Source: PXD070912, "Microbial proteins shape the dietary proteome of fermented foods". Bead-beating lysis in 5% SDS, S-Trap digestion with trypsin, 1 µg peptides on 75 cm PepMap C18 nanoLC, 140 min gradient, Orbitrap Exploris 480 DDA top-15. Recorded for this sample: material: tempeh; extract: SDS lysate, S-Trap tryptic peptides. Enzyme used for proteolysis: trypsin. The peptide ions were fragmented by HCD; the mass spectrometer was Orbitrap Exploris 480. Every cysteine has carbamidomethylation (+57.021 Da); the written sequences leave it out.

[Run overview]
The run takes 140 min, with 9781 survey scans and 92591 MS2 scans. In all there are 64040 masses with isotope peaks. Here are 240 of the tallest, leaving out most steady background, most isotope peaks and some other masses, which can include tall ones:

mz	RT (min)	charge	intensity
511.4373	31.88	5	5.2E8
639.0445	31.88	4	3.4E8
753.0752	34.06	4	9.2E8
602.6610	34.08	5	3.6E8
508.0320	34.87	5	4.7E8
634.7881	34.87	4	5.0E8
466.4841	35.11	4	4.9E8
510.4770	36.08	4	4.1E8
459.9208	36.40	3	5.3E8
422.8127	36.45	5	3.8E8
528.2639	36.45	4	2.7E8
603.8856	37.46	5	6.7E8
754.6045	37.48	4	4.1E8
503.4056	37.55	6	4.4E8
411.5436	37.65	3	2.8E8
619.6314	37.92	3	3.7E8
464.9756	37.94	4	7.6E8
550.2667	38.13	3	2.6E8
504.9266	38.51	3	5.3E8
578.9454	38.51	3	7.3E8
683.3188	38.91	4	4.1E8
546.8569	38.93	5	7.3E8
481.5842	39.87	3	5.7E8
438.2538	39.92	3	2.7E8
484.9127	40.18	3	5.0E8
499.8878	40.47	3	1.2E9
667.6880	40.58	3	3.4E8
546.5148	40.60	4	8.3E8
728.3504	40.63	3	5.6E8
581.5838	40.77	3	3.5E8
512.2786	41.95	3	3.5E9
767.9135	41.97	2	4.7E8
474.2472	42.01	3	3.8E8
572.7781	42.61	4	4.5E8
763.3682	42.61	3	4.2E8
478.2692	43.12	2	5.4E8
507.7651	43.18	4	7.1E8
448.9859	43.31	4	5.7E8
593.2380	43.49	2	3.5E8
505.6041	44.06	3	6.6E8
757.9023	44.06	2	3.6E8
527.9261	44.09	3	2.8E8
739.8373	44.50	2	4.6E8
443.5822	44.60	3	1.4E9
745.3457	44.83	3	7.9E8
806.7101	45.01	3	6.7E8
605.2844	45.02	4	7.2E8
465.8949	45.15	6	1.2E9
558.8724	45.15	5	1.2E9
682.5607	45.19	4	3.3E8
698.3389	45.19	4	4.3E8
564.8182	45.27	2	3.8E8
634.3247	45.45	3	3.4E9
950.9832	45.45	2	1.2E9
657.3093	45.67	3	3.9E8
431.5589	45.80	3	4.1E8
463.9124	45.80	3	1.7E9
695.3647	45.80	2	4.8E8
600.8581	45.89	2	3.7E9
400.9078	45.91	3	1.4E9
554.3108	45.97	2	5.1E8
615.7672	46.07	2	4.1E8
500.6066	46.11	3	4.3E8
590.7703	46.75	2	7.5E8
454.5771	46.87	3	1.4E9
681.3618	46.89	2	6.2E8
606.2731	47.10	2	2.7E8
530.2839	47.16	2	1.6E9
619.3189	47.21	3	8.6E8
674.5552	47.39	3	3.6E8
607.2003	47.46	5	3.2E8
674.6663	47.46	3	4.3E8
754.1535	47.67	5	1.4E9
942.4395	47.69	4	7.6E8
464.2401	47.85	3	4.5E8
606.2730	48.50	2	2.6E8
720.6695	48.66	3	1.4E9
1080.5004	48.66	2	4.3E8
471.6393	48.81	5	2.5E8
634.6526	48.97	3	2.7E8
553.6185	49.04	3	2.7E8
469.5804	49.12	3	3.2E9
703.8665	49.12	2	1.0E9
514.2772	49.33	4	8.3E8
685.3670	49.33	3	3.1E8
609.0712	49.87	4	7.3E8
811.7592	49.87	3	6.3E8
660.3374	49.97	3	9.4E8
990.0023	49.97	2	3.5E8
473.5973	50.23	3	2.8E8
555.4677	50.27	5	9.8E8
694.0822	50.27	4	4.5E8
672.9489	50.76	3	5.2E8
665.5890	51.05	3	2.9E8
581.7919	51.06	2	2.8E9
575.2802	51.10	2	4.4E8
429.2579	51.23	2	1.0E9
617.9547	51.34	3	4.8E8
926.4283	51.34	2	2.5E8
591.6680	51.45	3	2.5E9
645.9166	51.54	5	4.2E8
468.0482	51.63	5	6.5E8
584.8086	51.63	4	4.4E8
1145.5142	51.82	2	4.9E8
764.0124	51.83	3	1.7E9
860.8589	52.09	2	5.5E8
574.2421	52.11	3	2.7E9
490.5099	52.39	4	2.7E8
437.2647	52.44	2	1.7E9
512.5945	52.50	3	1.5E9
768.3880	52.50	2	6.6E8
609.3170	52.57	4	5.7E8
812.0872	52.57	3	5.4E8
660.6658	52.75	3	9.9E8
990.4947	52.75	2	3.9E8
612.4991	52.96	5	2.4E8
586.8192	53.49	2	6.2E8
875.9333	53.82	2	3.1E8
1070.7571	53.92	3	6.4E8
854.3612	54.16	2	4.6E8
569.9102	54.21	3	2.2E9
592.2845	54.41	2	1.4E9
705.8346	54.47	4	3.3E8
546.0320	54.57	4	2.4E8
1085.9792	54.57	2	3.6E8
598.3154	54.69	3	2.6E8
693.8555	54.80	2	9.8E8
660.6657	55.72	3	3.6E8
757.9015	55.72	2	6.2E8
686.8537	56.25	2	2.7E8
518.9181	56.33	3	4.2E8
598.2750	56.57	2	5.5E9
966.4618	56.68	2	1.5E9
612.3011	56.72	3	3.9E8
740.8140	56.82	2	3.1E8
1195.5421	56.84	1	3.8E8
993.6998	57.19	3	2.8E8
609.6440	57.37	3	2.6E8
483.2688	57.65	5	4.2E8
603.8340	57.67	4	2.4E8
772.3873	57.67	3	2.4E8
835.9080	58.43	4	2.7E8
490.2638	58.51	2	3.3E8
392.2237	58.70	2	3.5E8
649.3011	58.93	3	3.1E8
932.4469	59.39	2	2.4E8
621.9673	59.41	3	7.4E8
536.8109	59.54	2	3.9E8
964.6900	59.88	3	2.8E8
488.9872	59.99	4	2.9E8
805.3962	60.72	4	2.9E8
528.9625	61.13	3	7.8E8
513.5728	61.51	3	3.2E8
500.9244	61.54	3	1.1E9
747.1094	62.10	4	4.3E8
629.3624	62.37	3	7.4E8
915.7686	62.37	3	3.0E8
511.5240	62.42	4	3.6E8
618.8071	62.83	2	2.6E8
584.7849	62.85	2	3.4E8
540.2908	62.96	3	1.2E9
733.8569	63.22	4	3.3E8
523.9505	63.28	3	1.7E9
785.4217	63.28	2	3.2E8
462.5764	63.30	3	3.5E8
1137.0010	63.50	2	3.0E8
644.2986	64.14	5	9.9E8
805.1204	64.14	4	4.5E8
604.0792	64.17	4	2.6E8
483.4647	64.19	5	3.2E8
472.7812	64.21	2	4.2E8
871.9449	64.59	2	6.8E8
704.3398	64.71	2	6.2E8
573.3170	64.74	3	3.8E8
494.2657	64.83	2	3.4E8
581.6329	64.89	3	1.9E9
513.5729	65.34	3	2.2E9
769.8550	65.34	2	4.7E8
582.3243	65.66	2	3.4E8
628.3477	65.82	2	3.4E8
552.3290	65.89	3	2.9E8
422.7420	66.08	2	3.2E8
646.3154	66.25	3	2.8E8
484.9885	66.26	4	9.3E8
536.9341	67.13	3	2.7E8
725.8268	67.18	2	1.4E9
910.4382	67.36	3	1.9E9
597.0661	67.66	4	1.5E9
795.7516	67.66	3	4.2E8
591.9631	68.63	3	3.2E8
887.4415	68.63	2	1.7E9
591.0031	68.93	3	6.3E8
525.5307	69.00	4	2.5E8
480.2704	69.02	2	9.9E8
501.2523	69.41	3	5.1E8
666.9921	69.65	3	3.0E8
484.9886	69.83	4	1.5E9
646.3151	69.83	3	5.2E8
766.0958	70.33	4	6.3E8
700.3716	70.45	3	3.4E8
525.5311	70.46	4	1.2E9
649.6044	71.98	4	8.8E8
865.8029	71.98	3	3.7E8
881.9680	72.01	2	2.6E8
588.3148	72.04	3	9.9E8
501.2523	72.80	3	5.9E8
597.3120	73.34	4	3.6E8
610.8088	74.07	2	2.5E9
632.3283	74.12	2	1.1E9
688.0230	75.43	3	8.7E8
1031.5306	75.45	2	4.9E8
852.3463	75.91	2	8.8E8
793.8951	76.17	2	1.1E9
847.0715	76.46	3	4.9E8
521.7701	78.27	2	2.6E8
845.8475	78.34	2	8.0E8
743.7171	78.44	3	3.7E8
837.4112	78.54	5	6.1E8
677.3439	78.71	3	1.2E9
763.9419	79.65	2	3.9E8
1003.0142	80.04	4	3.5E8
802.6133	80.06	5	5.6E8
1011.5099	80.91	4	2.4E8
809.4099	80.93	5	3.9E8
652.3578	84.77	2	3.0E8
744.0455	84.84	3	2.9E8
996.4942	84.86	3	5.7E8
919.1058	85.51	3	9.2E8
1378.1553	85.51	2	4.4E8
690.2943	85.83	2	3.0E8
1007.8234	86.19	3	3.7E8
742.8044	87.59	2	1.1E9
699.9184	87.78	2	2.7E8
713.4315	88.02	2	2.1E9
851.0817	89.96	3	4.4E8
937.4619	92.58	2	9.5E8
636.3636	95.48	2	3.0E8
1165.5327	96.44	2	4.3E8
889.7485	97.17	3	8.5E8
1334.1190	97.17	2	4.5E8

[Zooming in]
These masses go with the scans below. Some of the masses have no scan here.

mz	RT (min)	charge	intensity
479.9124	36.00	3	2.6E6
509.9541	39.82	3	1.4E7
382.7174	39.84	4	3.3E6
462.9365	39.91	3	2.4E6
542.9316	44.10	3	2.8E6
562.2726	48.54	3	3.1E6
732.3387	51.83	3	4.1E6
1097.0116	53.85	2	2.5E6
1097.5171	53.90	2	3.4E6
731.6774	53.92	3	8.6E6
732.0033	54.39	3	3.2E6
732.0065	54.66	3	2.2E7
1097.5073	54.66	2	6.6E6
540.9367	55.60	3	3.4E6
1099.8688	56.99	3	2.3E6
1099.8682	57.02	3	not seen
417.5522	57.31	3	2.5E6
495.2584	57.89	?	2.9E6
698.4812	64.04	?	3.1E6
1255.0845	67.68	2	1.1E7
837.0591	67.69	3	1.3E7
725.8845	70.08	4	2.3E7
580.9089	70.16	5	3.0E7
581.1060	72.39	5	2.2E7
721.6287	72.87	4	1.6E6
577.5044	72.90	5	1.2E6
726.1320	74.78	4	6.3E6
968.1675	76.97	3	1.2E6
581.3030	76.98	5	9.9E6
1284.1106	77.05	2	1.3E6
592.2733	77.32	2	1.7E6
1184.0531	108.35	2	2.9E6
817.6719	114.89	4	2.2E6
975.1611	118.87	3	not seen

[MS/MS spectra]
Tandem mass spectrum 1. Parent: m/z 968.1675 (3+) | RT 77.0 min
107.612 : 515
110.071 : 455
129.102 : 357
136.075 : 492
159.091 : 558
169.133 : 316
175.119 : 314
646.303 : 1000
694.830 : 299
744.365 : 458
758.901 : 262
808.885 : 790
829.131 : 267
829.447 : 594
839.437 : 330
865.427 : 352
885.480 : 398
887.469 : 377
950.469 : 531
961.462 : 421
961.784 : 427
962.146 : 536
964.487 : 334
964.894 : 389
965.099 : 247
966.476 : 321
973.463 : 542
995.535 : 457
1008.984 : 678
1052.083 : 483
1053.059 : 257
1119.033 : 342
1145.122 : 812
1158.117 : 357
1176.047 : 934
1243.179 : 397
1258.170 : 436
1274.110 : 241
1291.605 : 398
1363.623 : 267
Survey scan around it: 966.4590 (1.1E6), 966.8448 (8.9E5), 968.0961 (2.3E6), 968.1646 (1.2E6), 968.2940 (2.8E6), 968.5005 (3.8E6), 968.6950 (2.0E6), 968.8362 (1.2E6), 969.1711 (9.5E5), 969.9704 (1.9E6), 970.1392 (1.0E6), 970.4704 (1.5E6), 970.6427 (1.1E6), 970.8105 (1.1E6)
Candidate: CAGVTVSKLTLN[Deamidated]RN[Deamidated]GLHLPSYSPYPR
Confidence in the match: 50%
Marked peaks:
110.071,H immonium
136.075,Y immonium
175.119,y1
758.901,b14 2+
962.146,parent-H2O 3+
966.476,y8
1158.117,y20 2+
1258.170,y22 2+

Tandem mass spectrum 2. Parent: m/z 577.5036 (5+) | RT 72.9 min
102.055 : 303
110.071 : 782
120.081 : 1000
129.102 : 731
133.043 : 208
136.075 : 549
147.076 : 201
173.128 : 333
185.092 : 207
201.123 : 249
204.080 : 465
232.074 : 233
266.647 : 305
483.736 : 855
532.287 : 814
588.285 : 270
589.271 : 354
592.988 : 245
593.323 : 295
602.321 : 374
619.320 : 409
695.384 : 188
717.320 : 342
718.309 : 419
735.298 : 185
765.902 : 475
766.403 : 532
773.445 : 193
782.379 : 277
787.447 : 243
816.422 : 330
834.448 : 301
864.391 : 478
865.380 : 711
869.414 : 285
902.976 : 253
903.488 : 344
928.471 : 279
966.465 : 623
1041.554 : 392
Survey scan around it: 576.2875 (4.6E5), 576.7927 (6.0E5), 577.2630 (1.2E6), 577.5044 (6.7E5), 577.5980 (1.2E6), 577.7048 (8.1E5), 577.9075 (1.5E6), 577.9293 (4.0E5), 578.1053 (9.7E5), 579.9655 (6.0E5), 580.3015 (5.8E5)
Candidate: CAGVTVSKLTLN[Ammonia-loss]RNGLHLPSYSPYPR
Confidence in the match: 15%
Also possible: CAGVTVSKLTLNRN[Ammonia-loss]GLHLPSYSPYPR (prob. 15%)
The doubt is over which residue is modified.
Marked peaks for the first candidate:
110.071,H immonium
133.043,a1
136.075,Y immonium
173.128,internal VT-CO
185.092,internal PS
201.123,internal VT
204.080,a2
232.074,b2
266.647,y4 2+
483.736,y8 2+
532.287,y4
588.285,b6
602.321,b17 3+
619.320,y5
782.379,y6
834.448,b16 2+
869.414,y7
902.976,b17 2+
966.465,y8

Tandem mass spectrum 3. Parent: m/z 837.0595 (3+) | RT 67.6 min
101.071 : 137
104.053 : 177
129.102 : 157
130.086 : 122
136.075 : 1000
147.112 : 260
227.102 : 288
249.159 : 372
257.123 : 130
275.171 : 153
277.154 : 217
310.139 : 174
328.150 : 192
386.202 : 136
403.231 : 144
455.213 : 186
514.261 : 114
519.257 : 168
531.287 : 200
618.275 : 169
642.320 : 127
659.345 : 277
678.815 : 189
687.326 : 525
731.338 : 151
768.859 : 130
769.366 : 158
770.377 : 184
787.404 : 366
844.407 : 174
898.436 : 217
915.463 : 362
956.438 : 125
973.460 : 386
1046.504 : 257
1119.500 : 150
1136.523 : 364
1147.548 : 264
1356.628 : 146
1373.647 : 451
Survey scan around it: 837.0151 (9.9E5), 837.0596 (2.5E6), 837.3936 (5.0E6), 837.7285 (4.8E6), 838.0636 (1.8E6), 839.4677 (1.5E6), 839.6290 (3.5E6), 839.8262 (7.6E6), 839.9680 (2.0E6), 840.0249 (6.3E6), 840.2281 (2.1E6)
Candidate: YLAGNPDIEYPETMQQQQQQK
Confidence in the match: 99%
Marked peaks:
101.071,Q immonium
104.053,M immonium
129.102,y1-H2O
130.086,y1-NH3
136.075,Y immonium
147.112,y1
227.102,internal PE
249.159,a2
257.123,internal QQ
275.171,y2
277.154,b2
310.139,internal PET-H2O
328.150,internal PET
386.202,y3-NH3
403.231,y3
455.213,internal PDIE
514.261,y4-NH3
519.257,b5
531.287,y4
618.275,internal PDIEY
642.320,y5-NH3
659.345,y5
678.815,y11-NH3 2+
687.326,y11 2+
731.338,b7
768.859,y12 2+
769.366,y12 2+ isotope
770.377,y6-NH3
787.404,y6
898.436,y7-NH3
915.463,y7
956.438,b9-NH3
973.460,b9
1046.504,y8
1119.500,b10-NH3
1136.523,b10
1147.548,y9
1356.628,y11-NH3
1373.647,y11

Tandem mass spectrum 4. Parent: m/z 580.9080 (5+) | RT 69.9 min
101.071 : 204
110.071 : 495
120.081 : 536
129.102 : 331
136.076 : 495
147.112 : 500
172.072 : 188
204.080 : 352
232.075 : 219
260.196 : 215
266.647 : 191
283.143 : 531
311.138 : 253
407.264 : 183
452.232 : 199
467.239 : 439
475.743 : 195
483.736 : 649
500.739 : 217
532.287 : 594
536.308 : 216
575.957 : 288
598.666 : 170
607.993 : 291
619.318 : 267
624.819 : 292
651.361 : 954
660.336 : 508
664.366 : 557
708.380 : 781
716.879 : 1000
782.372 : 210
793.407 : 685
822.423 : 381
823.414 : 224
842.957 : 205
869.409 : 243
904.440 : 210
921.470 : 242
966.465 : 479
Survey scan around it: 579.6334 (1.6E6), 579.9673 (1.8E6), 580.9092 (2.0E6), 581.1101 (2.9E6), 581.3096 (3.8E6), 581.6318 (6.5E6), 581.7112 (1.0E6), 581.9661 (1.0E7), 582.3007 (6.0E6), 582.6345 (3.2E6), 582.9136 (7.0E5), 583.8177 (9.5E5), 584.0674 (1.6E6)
Candidate: CAGVTVSKLTLNRNGLHLPSYSPYPR
Confidence in the match: 90%
Marked peaks:
110.071,H immonium
136.076,Y immonium
204.080,a2
232.075,b2
266.647,y4 2+
483.736,y8 2+
532.287,y4
607.993,b17 3+
619.318,y5
782.372,y6
842.957,b16 2+
869.409,y7
966.465,y8
Likely interfering peptide: RFYLAGNQEQEFLK [z=3] - y1 147.112, y2 260.196, y3 407.264, b3 467.239, y4 536.308, b5 651.361, y5 664.366, b6 708.380, y6 793.407, b7 822.423, y7 921.470

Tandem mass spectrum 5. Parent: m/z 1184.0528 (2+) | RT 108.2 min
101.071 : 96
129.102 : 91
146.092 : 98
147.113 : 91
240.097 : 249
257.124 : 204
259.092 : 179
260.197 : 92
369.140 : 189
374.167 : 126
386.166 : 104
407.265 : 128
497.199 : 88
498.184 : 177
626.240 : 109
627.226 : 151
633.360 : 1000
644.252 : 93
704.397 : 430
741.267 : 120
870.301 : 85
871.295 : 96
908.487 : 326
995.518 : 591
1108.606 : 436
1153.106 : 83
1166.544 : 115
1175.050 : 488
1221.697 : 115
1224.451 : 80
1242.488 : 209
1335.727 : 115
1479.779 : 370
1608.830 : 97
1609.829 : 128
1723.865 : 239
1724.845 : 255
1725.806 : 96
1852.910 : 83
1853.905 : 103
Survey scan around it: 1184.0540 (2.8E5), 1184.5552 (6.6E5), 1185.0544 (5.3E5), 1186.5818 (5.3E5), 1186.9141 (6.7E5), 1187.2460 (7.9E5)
Candidate: unknown

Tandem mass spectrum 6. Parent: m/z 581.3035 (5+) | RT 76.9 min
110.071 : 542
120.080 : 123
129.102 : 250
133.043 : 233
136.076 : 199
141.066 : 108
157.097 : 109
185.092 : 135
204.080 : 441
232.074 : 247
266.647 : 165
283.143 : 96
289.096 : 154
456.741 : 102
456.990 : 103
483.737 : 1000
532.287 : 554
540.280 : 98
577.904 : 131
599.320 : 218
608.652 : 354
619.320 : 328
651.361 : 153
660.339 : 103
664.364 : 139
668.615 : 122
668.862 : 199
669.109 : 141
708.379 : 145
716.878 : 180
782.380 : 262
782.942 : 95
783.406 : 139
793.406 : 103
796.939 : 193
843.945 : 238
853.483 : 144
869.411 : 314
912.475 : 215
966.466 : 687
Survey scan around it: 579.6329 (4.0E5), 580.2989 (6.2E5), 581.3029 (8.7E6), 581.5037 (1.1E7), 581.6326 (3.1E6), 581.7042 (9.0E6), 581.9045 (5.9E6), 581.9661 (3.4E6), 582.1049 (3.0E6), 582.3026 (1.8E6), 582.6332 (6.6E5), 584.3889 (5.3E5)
Compared with scan 4, the neutral mass is about 1.98 Da heavier. The peaks in common include that scan's b2, y4, y4 2+, y5, y6, y7, y8 and y8 2+. Shifted by that mass, divided by the ion's charge: scan 4's b16 2+ to 843.945, b17 3+ to 608.652.
Candidate: CAGVTVSKLTLN[Deamidated]RN[Deamidated]GLHLPSYSPYPR
Confidence in the match: 75%
Marked peaks:
110.071,H immonium
129.102,internal GV-CO
133.043,a1
136.076,Y immonium
157.097,internal GV
185.092,internal PS
204.080,a2
232.074,b2
266.647,y4 2+
289.096,b3
483.737,y8 2+
532.287,y4
540.280,y9 2+
608.652,b17 3+
619.320,y5
782.380,y6
843.945,b16 2+
869.411,y7
912.475,b17 2+
966.466,y8

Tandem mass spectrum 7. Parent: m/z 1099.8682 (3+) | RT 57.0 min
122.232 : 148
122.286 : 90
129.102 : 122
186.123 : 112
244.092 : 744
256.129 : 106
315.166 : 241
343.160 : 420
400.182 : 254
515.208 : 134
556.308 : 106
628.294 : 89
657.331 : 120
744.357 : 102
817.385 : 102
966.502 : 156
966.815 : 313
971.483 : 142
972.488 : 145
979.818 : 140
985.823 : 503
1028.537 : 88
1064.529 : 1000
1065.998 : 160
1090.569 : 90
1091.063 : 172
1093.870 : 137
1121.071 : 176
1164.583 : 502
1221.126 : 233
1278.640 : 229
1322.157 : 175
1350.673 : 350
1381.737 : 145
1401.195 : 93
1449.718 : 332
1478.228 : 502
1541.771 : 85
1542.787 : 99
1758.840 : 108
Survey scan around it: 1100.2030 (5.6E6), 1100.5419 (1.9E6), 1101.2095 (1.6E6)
Candidate: [Acetyl]-SGGVGPTGSDISLPQEQEVGHKEPQEQHSLK
Confidence in the match: 90%
Marked peaks:
129.102,y1-H2O
244.092,b3
256.129,internal GPT
315.166,a4
343.160,b4
400.182,b5
515.208,internal QEQE
966.502,y8
1064.529,y18 2+
1093.870,parent-H2O 3+
1121.071,y19 2+
1164.583,y20 2+
1221.126,y21 2+
1278.640,y22 2+
1322.157,y23 2+
1350.673,y24 2+
1401.195,y25 2+
1449.718,y26 2+
1478.228,y27 2+

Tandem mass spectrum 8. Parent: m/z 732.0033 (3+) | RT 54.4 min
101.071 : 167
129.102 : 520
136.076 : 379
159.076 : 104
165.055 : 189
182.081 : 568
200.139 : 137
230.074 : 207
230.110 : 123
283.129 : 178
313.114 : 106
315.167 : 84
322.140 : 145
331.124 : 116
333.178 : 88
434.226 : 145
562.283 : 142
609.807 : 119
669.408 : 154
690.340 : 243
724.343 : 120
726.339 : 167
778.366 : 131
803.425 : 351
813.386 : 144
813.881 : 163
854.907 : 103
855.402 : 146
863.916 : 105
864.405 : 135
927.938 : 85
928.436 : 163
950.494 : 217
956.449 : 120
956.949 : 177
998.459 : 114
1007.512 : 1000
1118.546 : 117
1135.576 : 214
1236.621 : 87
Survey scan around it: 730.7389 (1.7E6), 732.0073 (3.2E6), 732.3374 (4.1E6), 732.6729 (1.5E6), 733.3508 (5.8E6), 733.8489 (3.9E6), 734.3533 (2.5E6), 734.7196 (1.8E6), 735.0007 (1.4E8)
Candidate: AKDYGSYAQGRIN[Deamidated]EATQGTY
Confidence in the match: 30%
Also possible: AKDYGSYAQ[Deamidated]GRINEATQGTY (prob. 10%)
The doubt is over which residue is modified.
Marked peaks for the first candidate:
101.071,Q immonium
136.076,Y immonium
182.081,y1
200.139,b2
283.129,y2
315.167,b3
322.140,y3-H2O
726.339,parent-NH3 3+
778.366,y14-NH3 2+
813.386,b15 2+
813.881,b15 2+ isotope
854.907,b16-H2O 2+
855.402,b16-NH3 2+
863.916,b16 2+
927.938,b17 2+
928.436,b17 2+ isotope
956.449,b18 2+
956.949,b18 2+ isotope
998.459,b19-NH3 2+

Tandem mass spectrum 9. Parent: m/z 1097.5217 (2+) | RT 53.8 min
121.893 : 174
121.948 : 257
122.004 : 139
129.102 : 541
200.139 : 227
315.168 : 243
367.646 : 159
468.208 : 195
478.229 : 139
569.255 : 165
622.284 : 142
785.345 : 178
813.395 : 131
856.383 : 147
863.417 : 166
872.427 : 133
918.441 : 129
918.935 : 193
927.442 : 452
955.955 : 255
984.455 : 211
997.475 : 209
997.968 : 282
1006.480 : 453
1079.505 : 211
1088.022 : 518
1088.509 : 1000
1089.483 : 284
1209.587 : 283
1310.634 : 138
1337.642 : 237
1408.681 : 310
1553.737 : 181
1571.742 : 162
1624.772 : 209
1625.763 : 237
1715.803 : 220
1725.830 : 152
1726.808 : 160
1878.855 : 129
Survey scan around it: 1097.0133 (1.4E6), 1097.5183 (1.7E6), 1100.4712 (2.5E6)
Candidate: AKDYGSYAQGRINEATQGTY via the M+1 peak
Confidence in the match: 99%
Marked peaks:
200.139,b2
315.168,b3
468.208,y4
478.229,b4
569.255,y5
622.284,b6
785.345,b7
856.383,b8
863.417,b16 2+
918.441,b17-H2O 2+
918.935,b17-NH3 2+
927.442,b17 2+
955.955,b18 2+
984.455,b9
997.475,b19-H2O 2+
997.968,b19-NH3 2+
1006.480,b19 2+
1088.022,parent-H2O 2+
1088.509,parent-NH3 2+
1209.587,y11
1310.634,b12
1337.642,y12
1408.681,y13
1553.737,b14
1571.742,y14
1624.772,b15
1625.763,b15 isotope
1715.803,y16
1725.830,b16
1878.855,y17

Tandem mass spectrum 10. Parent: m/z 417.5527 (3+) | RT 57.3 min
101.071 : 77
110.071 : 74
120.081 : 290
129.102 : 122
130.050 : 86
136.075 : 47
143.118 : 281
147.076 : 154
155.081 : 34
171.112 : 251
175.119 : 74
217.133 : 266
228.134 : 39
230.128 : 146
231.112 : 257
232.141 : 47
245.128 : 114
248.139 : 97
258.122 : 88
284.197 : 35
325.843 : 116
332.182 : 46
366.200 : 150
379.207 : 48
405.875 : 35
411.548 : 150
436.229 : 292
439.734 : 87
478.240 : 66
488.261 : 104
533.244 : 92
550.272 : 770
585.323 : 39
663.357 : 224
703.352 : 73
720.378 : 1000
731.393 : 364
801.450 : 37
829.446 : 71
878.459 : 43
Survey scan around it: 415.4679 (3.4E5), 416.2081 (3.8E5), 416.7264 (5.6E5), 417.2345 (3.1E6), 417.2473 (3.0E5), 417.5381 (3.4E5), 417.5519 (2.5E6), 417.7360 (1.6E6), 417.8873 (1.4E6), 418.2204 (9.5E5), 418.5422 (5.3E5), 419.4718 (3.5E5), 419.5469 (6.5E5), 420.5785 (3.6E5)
Candidate: QFPFPRPPHQ
Confidence in the match: 99%
Marked peaks:
101.071,a1
110.071,H immonium
120.081,F immonium
130.050,y1-NH3
147.076,y1
231.112,y4-NH3 2+
248.139,a2
258.122,b2-H2O
325.843,y8 3+
366.200,y6 2+
411.548,parent-H2O 3+
439.734,y7 2+
478.240,y4
488.261,y8 2+
585.323,internal PRPPH
731.393,y6
878.459,y7

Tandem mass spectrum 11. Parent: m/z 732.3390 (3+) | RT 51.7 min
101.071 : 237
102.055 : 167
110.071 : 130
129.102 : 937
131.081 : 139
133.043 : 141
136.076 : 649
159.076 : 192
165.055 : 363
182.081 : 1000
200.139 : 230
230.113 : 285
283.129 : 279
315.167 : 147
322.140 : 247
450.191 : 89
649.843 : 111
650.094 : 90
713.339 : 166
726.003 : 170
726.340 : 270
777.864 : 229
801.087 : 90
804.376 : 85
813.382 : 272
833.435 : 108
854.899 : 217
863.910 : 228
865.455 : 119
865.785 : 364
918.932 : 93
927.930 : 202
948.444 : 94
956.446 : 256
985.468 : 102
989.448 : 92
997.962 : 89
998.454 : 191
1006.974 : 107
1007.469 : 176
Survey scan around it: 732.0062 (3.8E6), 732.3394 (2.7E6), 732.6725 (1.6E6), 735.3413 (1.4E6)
Candidate: AKDYGSYAQGRIN[Deamidated]EATQGTY via the M+1 peak
Confidence in the match: 85%
Marked peaks:
101.071,Q immonium
102.055,E immonium
131.081,internal GT-CO
136.076,Y immonium
159.076,internal GT
182.081,y1
200.139,b2
230.113,internal TQ
283.129,y2
315.167,b3
322.140,y3-H2O
713.339,b13 2+
726.003,parent-H2O 3+
726.340,parent-H2O 3+ isotope
777.864,b14 2+
804.376,b15-H2O 2+
813.382,b15 2+
854.899,b16-H2O 2+
863.910,b16 2+
918.932,b17-H2O 2+
927.930,b17 2+
956.446,b18 2+
997.962,b19-H2O 2+
998.454,b19-NH3 2+
1006.974,b19 2+
1007.469,b19 2+ isotope

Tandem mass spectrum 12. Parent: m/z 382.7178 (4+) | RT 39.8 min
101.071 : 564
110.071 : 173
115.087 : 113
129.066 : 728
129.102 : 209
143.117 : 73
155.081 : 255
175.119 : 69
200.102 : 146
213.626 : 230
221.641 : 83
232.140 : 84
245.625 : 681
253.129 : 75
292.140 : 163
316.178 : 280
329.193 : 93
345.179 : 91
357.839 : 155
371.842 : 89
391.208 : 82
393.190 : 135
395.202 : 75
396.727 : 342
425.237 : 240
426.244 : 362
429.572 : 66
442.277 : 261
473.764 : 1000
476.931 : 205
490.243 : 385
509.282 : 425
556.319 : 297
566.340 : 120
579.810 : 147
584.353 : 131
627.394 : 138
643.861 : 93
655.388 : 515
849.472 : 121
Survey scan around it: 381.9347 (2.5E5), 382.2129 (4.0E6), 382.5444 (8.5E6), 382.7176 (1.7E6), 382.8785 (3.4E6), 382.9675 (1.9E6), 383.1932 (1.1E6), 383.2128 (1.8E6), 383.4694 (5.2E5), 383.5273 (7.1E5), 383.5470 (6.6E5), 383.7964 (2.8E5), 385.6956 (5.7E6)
Candidate: VAAKELEQLNREK
Confidence in the match: 90%
Marked peaks:
101.071,Q immonium
129.102,y1-H2O
143.117,a2
429.572,y10 3+
476.931,y12 3+
579.810,y9 2+
643.861,y10 2+
Likely interfering peptide: GGLRVTAPAM[Oxidation]R [z=3] - y1 175.119, y3 393.190, y4 490.243, b6 584.353, b7 655.388

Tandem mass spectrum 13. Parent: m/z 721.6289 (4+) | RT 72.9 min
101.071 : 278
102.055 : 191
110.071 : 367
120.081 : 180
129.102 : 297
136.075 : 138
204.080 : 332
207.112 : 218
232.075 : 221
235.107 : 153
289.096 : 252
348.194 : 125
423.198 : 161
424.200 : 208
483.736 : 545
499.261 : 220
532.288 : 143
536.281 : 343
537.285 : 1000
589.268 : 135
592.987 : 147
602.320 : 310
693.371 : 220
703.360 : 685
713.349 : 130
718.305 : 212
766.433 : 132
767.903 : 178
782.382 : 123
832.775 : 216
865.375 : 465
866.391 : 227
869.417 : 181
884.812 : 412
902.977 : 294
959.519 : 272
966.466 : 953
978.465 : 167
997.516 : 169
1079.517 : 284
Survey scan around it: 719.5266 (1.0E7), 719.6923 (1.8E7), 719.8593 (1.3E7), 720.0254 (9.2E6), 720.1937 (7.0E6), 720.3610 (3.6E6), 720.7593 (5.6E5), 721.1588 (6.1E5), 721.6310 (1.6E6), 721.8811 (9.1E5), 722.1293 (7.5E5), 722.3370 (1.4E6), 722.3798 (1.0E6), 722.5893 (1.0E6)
Candidate: CAGVTVSKLTLN[Ammonia-loss]RNGLHLPSYSPYPR
Confidence in the match: 15%
Also possible: CAGVTVSKLTLNRN[Ammonia-loss]GLHLPSYSPYPR (prob. 15%)
The doubt is over which residue is modified.
Marked peaks for the first candidate:
110.071,H immonium
136.075,Y immonium
204.080,a2
232.075,b2
289.096,b3
483.736,y8 2+
532.288,y4
602.320,b17 3+
782.382,y6
832.775,y22 3+
869.417,y7
884.812,y24 3+
902.977,b17 2+
959.519,b18 2+
966.466,y8

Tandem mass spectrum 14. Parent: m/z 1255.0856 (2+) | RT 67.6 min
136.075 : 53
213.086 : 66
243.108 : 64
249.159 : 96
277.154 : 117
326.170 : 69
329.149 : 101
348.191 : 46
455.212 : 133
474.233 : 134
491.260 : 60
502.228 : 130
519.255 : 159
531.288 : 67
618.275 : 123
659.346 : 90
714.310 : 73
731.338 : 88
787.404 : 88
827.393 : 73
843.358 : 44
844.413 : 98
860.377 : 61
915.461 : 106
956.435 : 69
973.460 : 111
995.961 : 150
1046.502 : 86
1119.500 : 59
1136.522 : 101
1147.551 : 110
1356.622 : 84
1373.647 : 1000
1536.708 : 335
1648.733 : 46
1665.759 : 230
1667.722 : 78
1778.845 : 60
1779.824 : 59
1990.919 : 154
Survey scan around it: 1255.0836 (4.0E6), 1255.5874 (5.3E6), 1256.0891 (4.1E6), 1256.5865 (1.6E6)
The same neutral mass as scan 3, at another charge and at about the same time. The peaks in common include scan 3's b10, y4, y5, y6, y7, y8, y9 and y11.
Candidate: YLAGNPDIEYPETMQQQQQQK
Confidence in the match: 99%
Marked peaks:
136.075,Y immonium
213.086,internal PD
243.108,internal AGN
249.159,a2
277.154,b2
326.170,internal PDI
348.191,b3
455.212,internal PDIE
491.260,a5
502.228,b5-NH3
519.255,b5
531.288,y4
618.275,internal PDIEY
659.346,y5
714.310,b7-NH3
731.338,b7
787.404,y6
827.393,b8-NH3
844.413,b8
915.461,y7
956.435,b9-NH3
973.460,b9
995.961,y16 2+
1046.502,y8
1119.500,b10-NH3
1136.522,b10
1147.551,y9
1356.622,y11-NH3
1373.647,y11
1536.708,y12
1648.733,y13-NH3
1665.759,y13
1778.845,y14
1990.919,y16

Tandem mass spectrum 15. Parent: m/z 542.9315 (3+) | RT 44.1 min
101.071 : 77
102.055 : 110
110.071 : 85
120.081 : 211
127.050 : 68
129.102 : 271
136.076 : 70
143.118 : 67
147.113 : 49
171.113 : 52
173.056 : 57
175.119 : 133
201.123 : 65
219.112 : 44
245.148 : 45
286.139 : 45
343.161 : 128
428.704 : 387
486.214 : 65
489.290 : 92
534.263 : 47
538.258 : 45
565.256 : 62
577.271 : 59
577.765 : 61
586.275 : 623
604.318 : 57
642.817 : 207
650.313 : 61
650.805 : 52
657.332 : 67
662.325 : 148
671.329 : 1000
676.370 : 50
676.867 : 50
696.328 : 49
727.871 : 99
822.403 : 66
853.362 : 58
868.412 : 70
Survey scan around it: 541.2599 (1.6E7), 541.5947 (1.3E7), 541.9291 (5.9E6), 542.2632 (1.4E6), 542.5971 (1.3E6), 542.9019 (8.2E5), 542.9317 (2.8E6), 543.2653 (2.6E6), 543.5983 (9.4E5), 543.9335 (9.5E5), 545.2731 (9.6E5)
Candidate: GDIGISIDHDDGTRR
Confidence in the match: 99%
Marked peaks:
110.071,H immonium
143.118,internal IG-CO
171.113,internal IG
173.056,b2
175.119,y1
201.123,internal IS
245.148,y4 2+
286.139,b3
343.161,b4
428.704,y7 2+
486.214,y8 2+
489.290,y4
577.271,y10-H2O 2+
577.765,y10-NH3 2+
586.275,y10 2+
604.318,y5
642.817,y11 2+
662.325,y12-H2O 2+
671.329,y12 2+
727.871,y13 2+

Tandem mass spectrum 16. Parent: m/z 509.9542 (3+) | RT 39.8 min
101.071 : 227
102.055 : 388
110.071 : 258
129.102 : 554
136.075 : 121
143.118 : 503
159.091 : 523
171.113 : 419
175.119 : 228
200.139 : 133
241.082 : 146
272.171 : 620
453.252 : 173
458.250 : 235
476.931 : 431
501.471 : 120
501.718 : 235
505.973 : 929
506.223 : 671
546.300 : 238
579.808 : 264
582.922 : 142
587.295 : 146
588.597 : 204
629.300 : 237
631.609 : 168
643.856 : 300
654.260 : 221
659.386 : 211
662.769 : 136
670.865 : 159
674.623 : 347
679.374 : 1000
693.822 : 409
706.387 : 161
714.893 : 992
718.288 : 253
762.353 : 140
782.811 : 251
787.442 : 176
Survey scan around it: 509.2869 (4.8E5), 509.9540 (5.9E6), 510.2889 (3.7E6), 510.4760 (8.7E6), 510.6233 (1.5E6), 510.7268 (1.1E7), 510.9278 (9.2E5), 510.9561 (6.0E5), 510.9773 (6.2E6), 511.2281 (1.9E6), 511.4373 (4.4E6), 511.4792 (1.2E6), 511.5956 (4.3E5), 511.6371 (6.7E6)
The same neutral mass as scan 12, at another charge and at about the same time. Recurring here: scan 12's y9 2+, y10 2+ and y12 3+.
Candidate: VAAKELEQLNREK
Confidence in the match: 99%
Marked peaks:
101.071,Q immonium
102.055,E immonium
129.102,y1-H2O
143.118,a2
171.113,b2
453.252,y11 3+
476.931,y12 3+
546.300,y4
579.808,y9 2+
643.856,y10 2+
659.386,y5
670.865,y11-NH3 2+
679.374,y11 2+
714.893,y12 2+
787.442,y6

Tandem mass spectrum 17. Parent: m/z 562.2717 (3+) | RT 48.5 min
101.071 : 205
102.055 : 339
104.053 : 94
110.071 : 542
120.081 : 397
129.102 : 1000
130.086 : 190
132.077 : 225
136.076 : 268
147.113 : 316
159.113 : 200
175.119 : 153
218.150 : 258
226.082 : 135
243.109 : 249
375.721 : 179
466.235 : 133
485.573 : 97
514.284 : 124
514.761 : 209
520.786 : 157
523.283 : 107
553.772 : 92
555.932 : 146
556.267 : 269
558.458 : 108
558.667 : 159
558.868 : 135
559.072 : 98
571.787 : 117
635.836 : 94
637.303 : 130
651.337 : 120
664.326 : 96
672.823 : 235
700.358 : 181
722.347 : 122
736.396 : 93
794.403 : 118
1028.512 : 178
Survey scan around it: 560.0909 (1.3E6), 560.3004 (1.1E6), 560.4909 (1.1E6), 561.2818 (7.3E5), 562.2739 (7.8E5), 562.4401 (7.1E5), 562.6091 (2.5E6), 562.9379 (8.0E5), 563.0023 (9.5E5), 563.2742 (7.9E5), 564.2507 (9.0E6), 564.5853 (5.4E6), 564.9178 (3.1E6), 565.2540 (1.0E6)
Candidate: ETHELGAHFESLADK via the M+1 peak
Confidence in the match: 55%
Marked peaks:
102.055,a1
110.071,H immonium
120.081,F immonium
129.102,y1-H2O
130.086,y1-NH3
147.113,y1
555.932,parent-H2O 3+
556.267,parent-NH3 3+

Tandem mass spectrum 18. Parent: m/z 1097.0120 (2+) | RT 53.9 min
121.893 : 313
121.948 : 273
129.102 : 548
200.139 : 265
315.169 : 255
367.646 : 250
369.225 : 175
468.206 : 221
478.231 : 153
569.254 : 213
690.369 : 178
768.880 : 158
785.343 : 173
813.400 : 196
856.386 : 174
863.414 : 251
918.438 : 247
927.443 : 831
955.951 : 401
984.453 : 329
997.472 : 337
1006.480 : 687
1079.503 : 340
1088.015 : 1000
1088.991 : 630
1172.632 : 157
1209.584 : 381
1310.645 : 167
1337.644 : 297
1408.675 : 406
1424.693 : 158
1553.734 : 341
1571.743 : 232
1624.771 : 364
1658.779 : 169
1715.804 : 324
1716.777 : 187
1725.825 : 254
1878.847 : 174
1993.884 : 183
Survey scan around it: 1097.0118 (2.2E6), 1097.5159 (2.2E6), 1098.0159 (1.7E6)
Candidate: AKDYGSYAQGRINEATQGTY
Confidence in the match: 99%
Marked peaks:
200.139,b2
315.169,b3
468.206,y4
478.231,b4
569.254,y5
785.343,b7
856.386,b8
863.414,b16 2+
918.438,b17-H2O 2+
927.443,b17 2+
955.951,b18 2+
984.453,b9
997.472,b19-H2O 2+
1006.480,b19 2+
1088.015,parent-H2O 2+
1209.584,y11
1310.645,b12
1337.644,y12
1408.675,y13
1424.693,b13
1553.734,b14
1571.743,y14
1624.771,b15
1658.779,y15
1715.804,y16
1725.825,b16
1878.847,y17
1993.884,y18

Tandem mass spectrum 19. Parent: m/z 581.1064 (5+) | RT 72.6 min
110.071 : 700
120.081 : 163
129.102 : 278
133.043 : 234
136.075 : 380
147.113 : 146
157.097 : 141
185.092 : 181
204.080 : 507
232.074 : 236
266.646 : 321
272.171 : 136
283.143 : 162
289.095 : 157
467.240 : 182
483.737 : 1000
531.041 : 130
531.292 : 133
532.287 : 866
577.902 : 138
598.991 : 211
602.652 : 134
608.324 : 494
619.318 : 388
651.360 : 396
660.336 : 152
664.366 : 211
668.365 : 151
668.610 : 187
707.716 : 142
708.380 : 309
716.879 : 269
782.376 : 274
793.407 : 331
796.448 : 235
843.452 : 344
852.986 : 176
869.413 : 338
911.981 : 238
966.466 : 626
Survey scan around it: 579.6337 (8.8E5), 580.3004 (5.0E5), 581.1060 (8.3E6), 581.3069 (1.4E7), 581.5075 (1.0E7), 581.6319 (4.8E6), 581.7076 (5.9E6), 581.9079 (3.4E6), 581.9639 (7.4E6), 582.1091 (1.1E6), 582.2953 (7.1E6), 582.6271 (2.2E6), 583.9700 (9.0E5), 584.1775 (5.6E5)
Against scan 4, the neutral mass is about 0.99 Da heavier. Shared peaks include scan 4's b2, y4, y4 2+, y5, y6, y7, y8 and y8 2+. Shifted by that mass, divided by the ion's charge: that scan's b16 2+ to 843.452, b17 3+ to 608.324.
Candidate: CAGVTVSKLTLNRN[Deamidated]GLHLPSYSPYPR
Confidence in the match: 70%
Also possible: CAGVTVSKLTLN[Deamidated]RNGLHLPSYSPYPR (prob. 15%)
The doubt is over which residue is modified.
Marked peaks for the first candidate:
110.071,H immonium
129.102,internal GV-CO
133.043,a1
136.075,Y immonium
157.097,internal GV
185.092,internal PS
204.080,a2
232.074,b2
266.646,y4 2+
272.171,y2
289.095,b3
483.737,y8 2+
532.287,y4
608.324,b17 3+
619.318,y5
782.376,y6
843.452,b16 2+
869.413,y7
911.981,b17 2+
966.466,y8

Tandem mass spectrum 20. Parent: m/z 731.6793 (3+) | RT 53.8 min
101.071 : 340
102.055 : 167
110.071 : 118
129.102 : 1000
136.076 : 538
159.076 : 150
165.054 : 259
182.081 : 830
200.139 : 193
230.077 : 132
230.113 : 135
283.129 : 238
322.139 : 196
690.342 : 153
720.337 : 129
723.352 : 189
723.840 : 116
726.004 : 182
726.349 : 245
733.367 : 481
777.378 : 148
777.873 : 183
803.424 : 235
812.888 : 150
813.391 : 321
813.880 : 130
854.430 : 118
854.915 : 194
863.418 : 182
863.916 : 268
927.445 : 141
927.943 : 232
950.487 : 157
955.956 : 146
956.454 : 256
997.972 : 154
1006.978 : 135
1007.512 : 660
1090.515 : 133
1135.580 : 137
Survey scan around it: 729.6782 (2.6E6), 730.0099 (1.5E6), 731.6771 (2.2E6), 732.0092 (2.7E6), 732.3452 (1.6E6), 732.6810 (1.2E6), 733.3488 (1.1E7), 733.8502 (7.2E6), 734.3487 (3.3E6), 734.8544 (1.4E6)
Same neutral mass as scan 18, in a different charge state and at about the same time. Shared peaks include that scan's b2, b16 2+, b17 2+ and b18 2+.
Candidate: AKDYGSYAQGRINEATQGTY
Confidence in the match: 90%
Marked peaks:
101.071,Q immonium
102.055,E immonium
136.076,Y immonium
182.081,y1
200.139,b2
283.129,y2
322.139,y3-H2O
726.004,parent-NH3 3+
777.378,b14 2+
777.873,y14-NH3 2+
812.888,b15 2+
863.418,b16 2+
863.916,b16 2+ isotope
927.445,b17 2+
927.943,b17 2+ isotope
955.956,b18 2+
956.454,b18 2+ isotope
997.972,b19-NH3 2+

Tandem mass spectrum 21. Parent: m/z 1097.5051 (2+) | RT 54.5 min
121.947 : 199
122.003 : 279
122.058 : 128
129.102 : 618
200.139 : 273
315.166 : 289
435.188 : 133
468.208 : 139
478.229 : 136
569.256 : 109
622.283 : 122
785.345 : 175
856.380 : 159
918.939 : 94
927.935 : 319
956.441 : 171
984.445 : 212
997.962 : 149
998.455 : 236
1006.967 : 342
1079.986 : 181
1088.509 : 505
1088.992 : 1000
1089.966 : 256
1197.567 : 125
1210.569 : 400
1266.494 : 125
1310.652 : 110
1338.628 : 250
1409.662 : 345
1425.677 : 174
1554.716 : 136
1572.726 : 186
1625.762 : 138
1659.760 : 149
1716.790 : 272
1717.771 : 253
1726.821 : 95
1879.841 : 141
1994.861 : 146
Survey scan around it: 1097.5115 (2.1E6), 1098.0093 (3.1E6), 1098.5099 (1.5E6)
Against scan 20, this peptide measures about 0.98 Da heavier. The peaks in common include scan 20's b2. Shifted by that mass, divided by the ion's charge: scan 20's b17 2+ to 927.935, b18 2+ to 956.441.
Candidate: AKDYGSYAQGRIN[Deamidated]EATQGTY
Confidence in the match: 99%
Marked peaks:
200.139,b2
315.166,b3
468.208,y4
478.229,b4
569.256,y5
622.283,b6
785.345,b7
856.380,b8
927.935,b17 2+
956.441,b18 2+
984.445,b9
997.962,b19-H2O 2+
998.455,b19-NH3 2+
1006.967,b19 2+
1088.509,parent-H2O 2+
1088.992,parent-NH3 2+
1197.567,b11
1210.569,y11
1310.652,b12
1338.628,y12
1409.662,y13
1425.677,b13
1554.716,b14
1572.726,y14
1625.762,b15
1659.760,y15
1716.790,y16
1879.841,y17
1994.861,y18

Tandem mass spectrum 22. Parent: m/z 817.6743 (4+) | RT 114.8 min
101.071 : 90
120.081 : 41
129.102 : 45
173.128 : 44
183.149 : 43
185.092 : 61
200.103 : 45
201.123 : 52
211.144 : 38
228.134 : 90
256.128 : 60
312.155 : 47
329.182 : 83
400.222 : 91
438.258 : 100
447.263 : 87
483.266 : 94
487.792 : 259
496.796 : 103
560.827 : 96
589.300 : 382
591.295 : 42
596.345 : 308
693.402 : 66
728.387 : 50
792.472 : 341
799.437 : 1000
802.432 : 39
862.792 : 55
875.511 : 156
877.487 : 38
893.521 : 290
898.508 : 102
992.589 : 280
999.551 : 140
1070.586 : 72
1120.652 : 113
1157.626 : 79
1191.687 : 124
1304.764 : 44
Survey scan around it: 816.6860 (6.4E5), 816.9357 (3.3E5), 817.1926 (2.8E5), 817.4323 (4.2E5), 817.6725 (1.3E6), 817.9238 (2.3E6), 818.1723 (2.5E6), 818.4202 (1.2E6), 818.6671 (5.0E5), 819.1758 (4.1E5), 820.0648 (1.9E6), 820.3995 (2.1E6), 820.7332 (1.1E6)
Candidate: [Acetyl]-AAAARPLVTVQALDSDMATDASATVPIPDVMK
Confidence in the match: 90%
Marked peaks:
101.071,Q immonium
129.102,y1-H2O
173.128,internal VT-CO
183.149,internal PL-CO
185.092,b2
200.103,internal QA
201.123,internal VT
211.144,internal PL
228.134,a3
256.128,b3
312.155,internal PDV
329.182,internal TVQ
400.222,y7 2+
438.258,b9-H2O 2+
447.263,b9 2+
483.266,b5
487.792,b10-H2O 2+
496.796,b10 2+
560.827,b11 2+
589.300,y5
596.345,b12 2+
693.402,b7
792.472,b8
799.437,y7
802.432,b16-H2O 2+
875.511,b9-H2O
893.521,b9
898.508,y8
992.589,b10
999.551,y9
1070.586,y10
1120.652,b11
1157.626,y11
1191.687,b12
1304.764,b13

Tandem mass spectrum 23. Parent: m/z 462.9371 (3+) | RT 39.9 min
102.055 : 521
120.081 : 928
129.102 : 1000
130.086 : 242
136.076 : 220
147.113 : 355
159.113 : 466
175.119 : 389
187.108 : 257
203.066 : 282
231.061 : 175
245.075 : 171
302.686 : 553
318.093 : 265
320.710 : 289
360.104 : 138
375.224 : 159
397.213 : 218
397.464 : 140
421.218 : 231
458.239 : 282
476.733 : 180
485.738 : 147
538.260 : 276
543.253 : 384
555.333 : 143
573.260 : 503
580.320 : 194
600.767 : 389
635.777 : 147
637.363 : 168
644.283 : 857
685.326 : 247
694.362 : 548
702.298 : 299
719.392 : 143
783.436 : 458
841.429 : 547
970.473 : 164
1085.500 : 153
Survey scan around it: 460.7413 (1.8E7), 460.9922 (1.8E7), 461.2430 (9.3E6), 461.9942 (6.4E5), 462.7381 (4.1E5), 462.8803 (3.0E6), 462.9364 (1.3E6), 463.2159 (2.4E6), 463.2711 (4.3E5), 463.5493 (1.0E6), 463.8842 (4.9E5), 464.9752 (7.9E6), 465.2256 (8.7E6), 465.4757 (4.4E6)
Candidate: LIRN[Deamidated]GLDTKVEK
Confidence in the match: 85%
Marked peaks:
102.055,E immonium
129.102,y1-H2O
130.086,y1-NH3
147.113,y1
302.686,y5 2+
375.224,y3
637.363,y11 2+
719.392,y6
783.436,b7

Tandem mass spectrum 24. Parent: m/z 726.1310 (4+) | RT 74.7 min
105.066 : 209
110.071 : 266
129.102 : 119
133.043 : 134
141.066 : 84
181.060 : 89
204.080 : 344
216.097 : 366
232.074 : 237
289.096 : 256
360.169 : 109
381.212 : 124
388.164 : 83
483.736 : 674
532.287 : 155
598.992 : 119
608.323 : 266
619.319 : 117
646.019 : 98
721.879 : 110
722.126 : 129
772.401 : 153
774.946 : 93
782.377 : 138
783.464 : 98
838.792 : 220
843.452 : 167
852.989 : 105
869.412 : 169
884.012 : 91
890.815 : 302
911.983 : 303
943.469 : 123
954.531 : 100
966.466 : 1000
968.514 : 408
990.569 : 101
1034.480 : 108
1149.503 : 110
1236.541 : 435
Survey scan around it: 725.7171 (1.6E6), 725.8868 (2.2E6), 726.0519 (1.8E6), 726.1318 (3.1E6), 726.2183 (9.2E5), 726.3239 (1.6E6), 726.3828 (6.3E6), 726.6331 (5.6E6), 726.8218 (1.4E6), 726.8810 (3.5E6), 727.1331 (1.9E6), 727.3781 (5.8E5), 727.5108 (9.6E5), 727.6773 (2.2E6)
Candidate: CAGVTVSKLTLNRN[Deamidated]GLHLPSYSPYPR
Confidence in the match: 35%
Also possible: CAGVTVSKLTLN[Deamidated]RNGLHLPSYSPYPR (prob. 5%)
The doubt is over which residue is modified.
Marked peaks for the first candidate:
110.071,H immonium
133.043,a1
204.080,a2
232.074,b2
289.096,b3
360.169,a4
388.164,b4
483.736,y8 2+
532.287,y4
608.323,b17 3+
619.319,y5
646.019,b18 3+
721.879,parent-NH3 4+
722.126,parent-NH3 4+ isotope
782.377,y6
838.792,y22 3+
843.452,b16 2+
869.412,y7
890.815,y24 3+
911.983,b17 2+
966.466,y8
968.514,b18 2+

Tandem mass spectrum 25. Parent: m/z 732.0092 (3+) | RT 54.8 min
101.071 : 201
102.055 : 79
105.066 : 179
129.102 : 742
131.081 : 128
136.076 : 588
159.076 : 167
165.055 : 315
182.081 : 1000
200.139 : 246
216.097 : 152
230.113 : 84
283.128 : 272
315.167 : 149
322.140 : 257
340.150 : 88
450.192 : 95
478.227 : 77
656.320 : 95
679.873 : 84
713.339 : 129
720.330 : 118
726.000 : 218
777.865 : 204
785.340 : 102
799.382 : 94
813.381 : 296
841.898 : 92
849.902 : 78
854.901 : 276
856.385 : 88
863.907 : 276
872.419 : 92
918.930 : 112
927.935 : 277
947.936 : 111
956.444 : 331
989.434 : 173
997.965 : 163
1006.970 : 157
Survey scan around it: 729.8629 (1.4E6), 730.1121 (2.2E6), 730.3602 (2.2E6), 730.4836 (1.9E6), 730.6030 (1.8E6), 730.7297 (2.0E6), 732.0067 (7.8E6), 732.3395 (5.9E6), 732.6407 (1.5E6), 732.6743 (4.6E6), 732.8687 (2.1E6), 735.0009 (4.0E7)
Same neutral mass as scan 21, at another charge and at about the same time. A modification may sit on another residue here, which would move the fragments between the two sites. Shared peaks include scan 21's b2, b3, b4, b7, b8, b17 2+, b18 2+ and b19 2+.
Candidate: AKDYGSYAQ[Deamidated]GRINEATQGTY
Confidence in the match: 65%
Also possible: AKDYGSYAQGRIN[Deamidated]EATQGTY (prob. 20%)
The doubt is over which residue is modified.
Marked peaks for the first candidate:
101.071,Q immonium
102.055,E immonium
131.081,internal GT-CO
136.076,Y immonium
159.076,internal GT
182.081,y1
200.139,b2
230.113,internal TQ
283.128,y2
315.167,b3
322.140,y3-H2O
340.150,y3
478.227,b4
656.320,b12 2+
713.339,b13 2+
726.000,parent-H2O 3+
777.865,b14 2+
785.340,b7
813.381,b15 2+
854.901,b16-H2O 2+
856.385,b8
863.907,b16 2+
918.930,b17-H2O 2+
927.935,b17 2+
947.936,b18-NH3 2+
956.444,b18 2+
989.434,y18-NH3 2+
997.965,b19-H2O 2+
1006.970,b19 2+

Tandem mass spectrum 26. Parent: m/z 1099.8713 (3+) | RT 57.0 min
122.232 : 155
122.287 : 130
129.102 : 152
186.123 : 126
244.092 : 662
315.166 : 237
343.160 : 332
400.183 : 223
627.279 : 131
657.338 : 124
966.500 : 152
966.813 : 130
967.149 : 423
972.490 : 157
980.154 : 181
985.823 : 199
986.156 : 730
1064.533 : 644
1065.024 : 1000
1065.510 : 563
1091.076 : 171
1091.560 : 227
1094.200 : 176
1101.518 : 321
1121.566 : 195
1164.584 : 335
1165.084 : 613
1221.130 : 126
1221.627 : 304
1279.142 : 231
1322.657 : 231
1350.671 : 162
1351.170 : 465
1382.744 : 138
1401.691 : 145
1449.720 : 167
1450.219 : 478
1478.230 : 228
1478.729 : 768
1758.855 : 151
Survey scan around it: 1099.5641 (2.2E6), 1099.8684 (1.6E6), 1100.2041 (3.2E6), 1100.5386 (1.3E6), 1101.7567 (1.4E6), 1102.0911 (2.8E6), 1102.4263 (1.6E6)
Same precursor as scan 7 and at about the same time. Shared peaks include that scan's b5, y8, y18 2+, y20 2+, y21 2+, y24 2+, y26 2+ and y27 2+.
Candidate: [Acetyl]-SGGVGPTGSDISLPQEQEVGHKEPQEQHSLK
Confidence in the match: 90%
Marked peaks:
129.102,y1-H2O
244.092,b3
315.166,a4
343.160,b4
400.183,b5
966.500,y8
1064.533,y18 2+
1094.200,parent-NH3 3+
1164.584,y20 2+
1165.084,y20 2+ isotope
1221.130,y21 2+
1221.627,y21 2+ isotope
1350.671,y24 2+
1351.170,y24 2+ isotope
1449.720,y26 2+
1450.219,y26 2+ isotope
1478.230,y27 2+
1478.729,y27 2+ isotope

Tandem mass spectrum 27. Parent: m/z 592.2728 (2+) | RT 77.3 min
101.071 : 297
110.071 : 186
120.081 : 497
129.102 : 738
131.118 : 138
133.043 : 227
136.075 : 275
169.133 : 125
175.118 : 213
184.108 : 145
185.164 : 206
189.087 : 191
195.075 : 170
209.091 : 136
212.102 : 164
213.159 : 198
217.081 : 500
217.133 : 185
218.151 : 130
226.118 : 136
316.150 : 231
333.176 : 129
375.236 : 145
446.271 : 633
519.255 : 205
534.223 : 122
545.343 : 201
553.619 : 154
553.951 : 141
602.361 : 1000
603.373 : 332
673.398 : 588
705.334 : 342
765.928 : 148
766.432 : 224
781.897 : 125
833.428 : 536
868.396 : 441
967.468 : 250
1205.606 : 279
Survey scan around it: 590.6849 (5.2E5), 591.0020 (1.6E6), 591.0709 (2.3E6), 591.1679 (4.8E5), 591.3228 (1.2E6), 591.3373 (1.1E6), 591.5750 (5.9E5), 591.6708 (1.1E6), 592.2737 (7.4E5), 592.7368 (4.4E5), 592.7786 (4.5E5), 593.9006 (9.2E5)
Candidate: TDVYWWDAK
Confidence in the match: 99%
Marked peaks:
129.102,y1-H2O
136.075,Y immonium
189.087,a2
217.081,b2
218.151,y2
316.150,b3
333.176,y3
519.255,y4
705.334,y5
868.396,y6
967.468,y7

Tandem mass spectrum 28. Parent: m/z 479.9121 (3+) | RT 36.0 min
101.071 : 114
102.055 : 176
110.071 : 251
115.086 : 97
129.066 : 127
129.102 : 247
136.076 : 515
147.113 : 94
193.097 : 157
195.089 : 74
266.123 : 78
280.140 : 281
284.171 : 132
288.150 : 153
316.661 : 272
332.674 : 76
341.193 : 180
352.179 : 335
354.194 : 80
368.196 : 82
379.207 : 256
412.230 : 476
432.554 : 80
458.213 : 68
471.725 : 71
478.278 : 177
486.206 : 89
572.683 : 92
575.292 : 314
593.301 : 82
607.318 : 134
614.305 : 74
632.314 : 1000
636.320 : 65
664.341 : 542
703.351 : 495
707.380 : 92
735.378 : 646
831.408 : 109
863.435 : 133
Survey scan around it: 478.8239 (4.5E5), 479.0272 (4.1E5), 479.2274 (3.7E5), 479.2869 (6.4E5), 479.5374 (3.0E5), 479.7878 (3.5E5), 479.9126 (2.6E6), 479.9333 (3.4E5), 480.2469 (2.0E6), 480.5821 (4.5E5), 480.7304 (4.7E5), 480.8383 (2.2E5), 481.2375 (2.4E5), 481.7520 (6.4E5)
Candidate: AAHVVEGAAGYAGHK
Confidence in the match: 99%
Marked peaks:
101.071,internal GA-CO
102.055,E immonium
110.071,H immonium
115.086,a2
129.066,internal GA
129.102,y1-H2O
136.076,Y immonium
147.113,y1
195.089,internal GH
266.123,internal AGH
280.140,b3
284.171,y2
288.150,y5 2+
316.661,y6 2+
332.674,b7 2+
341.193,y3
352.179,y7 2+
368.196,b8 2+
379.207,b4
412.230,y4
432.554,y13 3+
471.725,y10-H2O 2+
478.278,b5
575.292,y5
607.318,b6
632.314,y6
664.341,b7
703.351,y7
707.380,a8
735.378,b8
831.408,y9
863.435,b10

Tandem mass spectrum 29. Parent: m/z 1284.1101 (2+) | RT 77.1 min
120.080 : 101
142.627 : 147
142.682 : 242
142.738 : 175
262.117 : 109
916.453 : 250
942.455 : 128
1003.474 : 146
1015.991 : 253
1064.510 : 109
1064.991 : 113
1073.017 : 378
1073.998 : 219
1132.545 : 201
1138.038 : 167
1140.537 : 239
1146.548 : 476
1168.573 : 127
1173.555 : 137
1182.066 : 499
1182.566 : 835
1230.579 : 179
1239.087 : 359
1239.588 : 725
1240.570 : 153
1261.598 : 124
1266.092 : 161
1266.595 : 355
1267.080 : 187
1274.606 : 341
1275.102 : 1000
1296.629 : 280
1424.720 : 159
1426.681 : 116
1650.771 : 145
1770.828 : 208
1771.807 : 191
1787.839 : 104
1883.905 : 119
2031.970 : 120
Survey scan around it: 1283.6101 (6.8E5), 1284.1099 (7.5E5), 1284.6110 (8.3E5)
Candidate: VGFSTSSLHSHGVKCADLFNFANA via the M+1 peak
Confidence in the match: 99%
Marked peaks:
120.080,F immonium
262.117,internal FN
916.453,b9
942.455,b18 2+
1003.474,b10
1015.991,b19 2+
1064.510,b20-NH3 2+
1073.017,b20 2+
1138.038,b21-NH3 2+
1140.537,b11
1146.548,b21 2+
1173.555,b22-NH3 2+
1182.066,b22 2+
1182.566,b22 2+ isotope
1230.579,b23-NH3 2+
1239.087,b23 2+
1239.588,b23 2+ isotope
1274.606,parent-H2O 2+
1275.102,parent-NH3 2+
1296.629,b13
1424.720,b14
1426.681,y13
1650.771,y15
1770.828,b17
1787.839,y16
1883.905,b18

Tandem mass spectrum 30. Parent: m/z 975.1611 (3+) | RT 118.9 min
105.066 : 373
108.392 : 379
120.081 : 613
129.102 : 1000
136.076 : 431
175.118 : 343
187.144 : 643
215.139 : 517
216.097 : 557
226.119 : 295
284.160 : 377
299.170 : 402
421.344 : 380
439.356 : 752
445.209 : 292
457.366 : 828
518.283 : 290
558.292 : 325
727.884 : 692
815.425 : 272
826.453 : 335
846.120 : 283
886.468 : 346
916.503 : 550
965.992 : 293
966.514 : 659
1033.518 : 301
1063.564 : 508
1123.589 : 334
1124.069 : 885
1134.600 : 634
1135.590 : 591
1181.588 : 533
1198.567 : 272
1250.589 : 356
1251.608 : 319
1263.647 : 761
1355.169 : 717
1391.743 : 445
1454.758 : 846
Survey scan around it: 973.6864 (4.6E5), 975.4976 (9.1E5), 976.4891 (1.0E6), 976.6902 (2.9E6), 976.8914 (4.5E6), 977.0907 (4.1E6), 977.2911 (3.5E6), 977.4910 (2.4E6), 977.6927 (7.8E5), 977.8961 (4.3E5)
Candidate: no confident match

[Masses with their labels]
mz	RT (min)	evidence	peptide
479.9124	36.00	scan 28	AAHVVEGAAGYAGHK
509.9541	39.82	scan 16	VAAKELEQLNREK
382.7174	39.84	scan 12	VAAKELEQLNREK
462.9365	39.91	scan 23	LIRN[Deamidated]GLDTKVEK
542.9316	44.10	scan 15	GDIGISIDHDDGTRR
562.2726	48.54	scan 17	ETHELGAHFESLADK via the M+1 peak (uncertain)
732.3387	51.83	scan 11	AKDYGSYAQGRIN[Deamidated]EATQGTY via the M+1 peak
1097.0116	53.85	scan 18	AKDYGSYAQGRINEATQGTY
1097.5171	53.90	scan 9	AKDYGSYAQGRINEATQGTY via the M+1 peak
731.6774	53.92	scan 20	AKDYGSYAQGRINEATQGTY
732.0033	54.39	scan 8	AKDYGSYAQGRIN[Deamidated]EATQGTY (only a guess)
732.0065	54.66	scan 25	AKDYGSYAQ[Deamidated]GRINEATQGTY (site uncertain)
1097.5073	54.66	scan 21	AKDYGSYAQGRIN[Deamidated]EATQGTY
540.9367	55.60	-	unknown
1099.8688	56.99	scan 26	[Acetyl]-SGGVGPTGSDISLPQEQEVGHKEPQEQHSLK
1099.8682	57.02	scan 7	[Acetyl]-SGGVGPTGSDISLPQEQEVGHKEPQEQHSLK
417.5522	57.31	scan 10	QFPFPRPPHQ
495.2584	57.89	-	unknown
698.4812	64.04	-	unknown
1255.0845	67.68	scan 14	YLAGNPDIEYPETMQQQQQQK
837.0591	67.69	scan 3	YLAGNPDIEYPETMQQQQQQK
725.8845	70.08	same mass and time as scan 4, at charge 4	CAGVTVSKLTLNRNGLHLPSYSPYPR
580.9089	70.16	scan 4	CAGVTVSKLTLNRNGLHLPSYSPYPR
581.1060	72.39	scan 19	CAGVTVSKLTLNRN[Deamidated]GLHLPSYSPYPR (site uncertain)
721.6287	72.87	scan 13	CAGVTVSKLTLN[Ammonia-loss]RNGLHLPSYSPYPR (only a guess)
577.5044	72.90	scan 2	CAGVTVSKLTLN[Ammonia-loss]RNGLHLPSYSPYPR (only a guess)
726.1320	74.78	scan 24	CAGVTVSKLTLNRN[Deamidated]GLHLPSYSPYPR (only a guess)
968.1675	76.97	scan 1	CAGVTVSKLTLN[Deamidated]RN[Deamidated]GLHLPSYSPYPR (only a guess)
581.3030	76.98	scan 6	CAGVTVSKLTLN[Deamidated]RN[Deamidated]GLHLPSYSPYPR (uncertain)
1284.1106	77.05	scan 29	VGFSTSSLHSHGVKCADLFNFANA via the M+1 peak
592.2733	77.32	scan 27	TDVYWWDAK
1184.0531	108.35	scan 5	unknown
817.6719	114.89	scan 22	[Acetyl]-AAAARPLVTVQALDSDMATDASATVPIPDVMK
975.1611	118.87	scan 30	unknown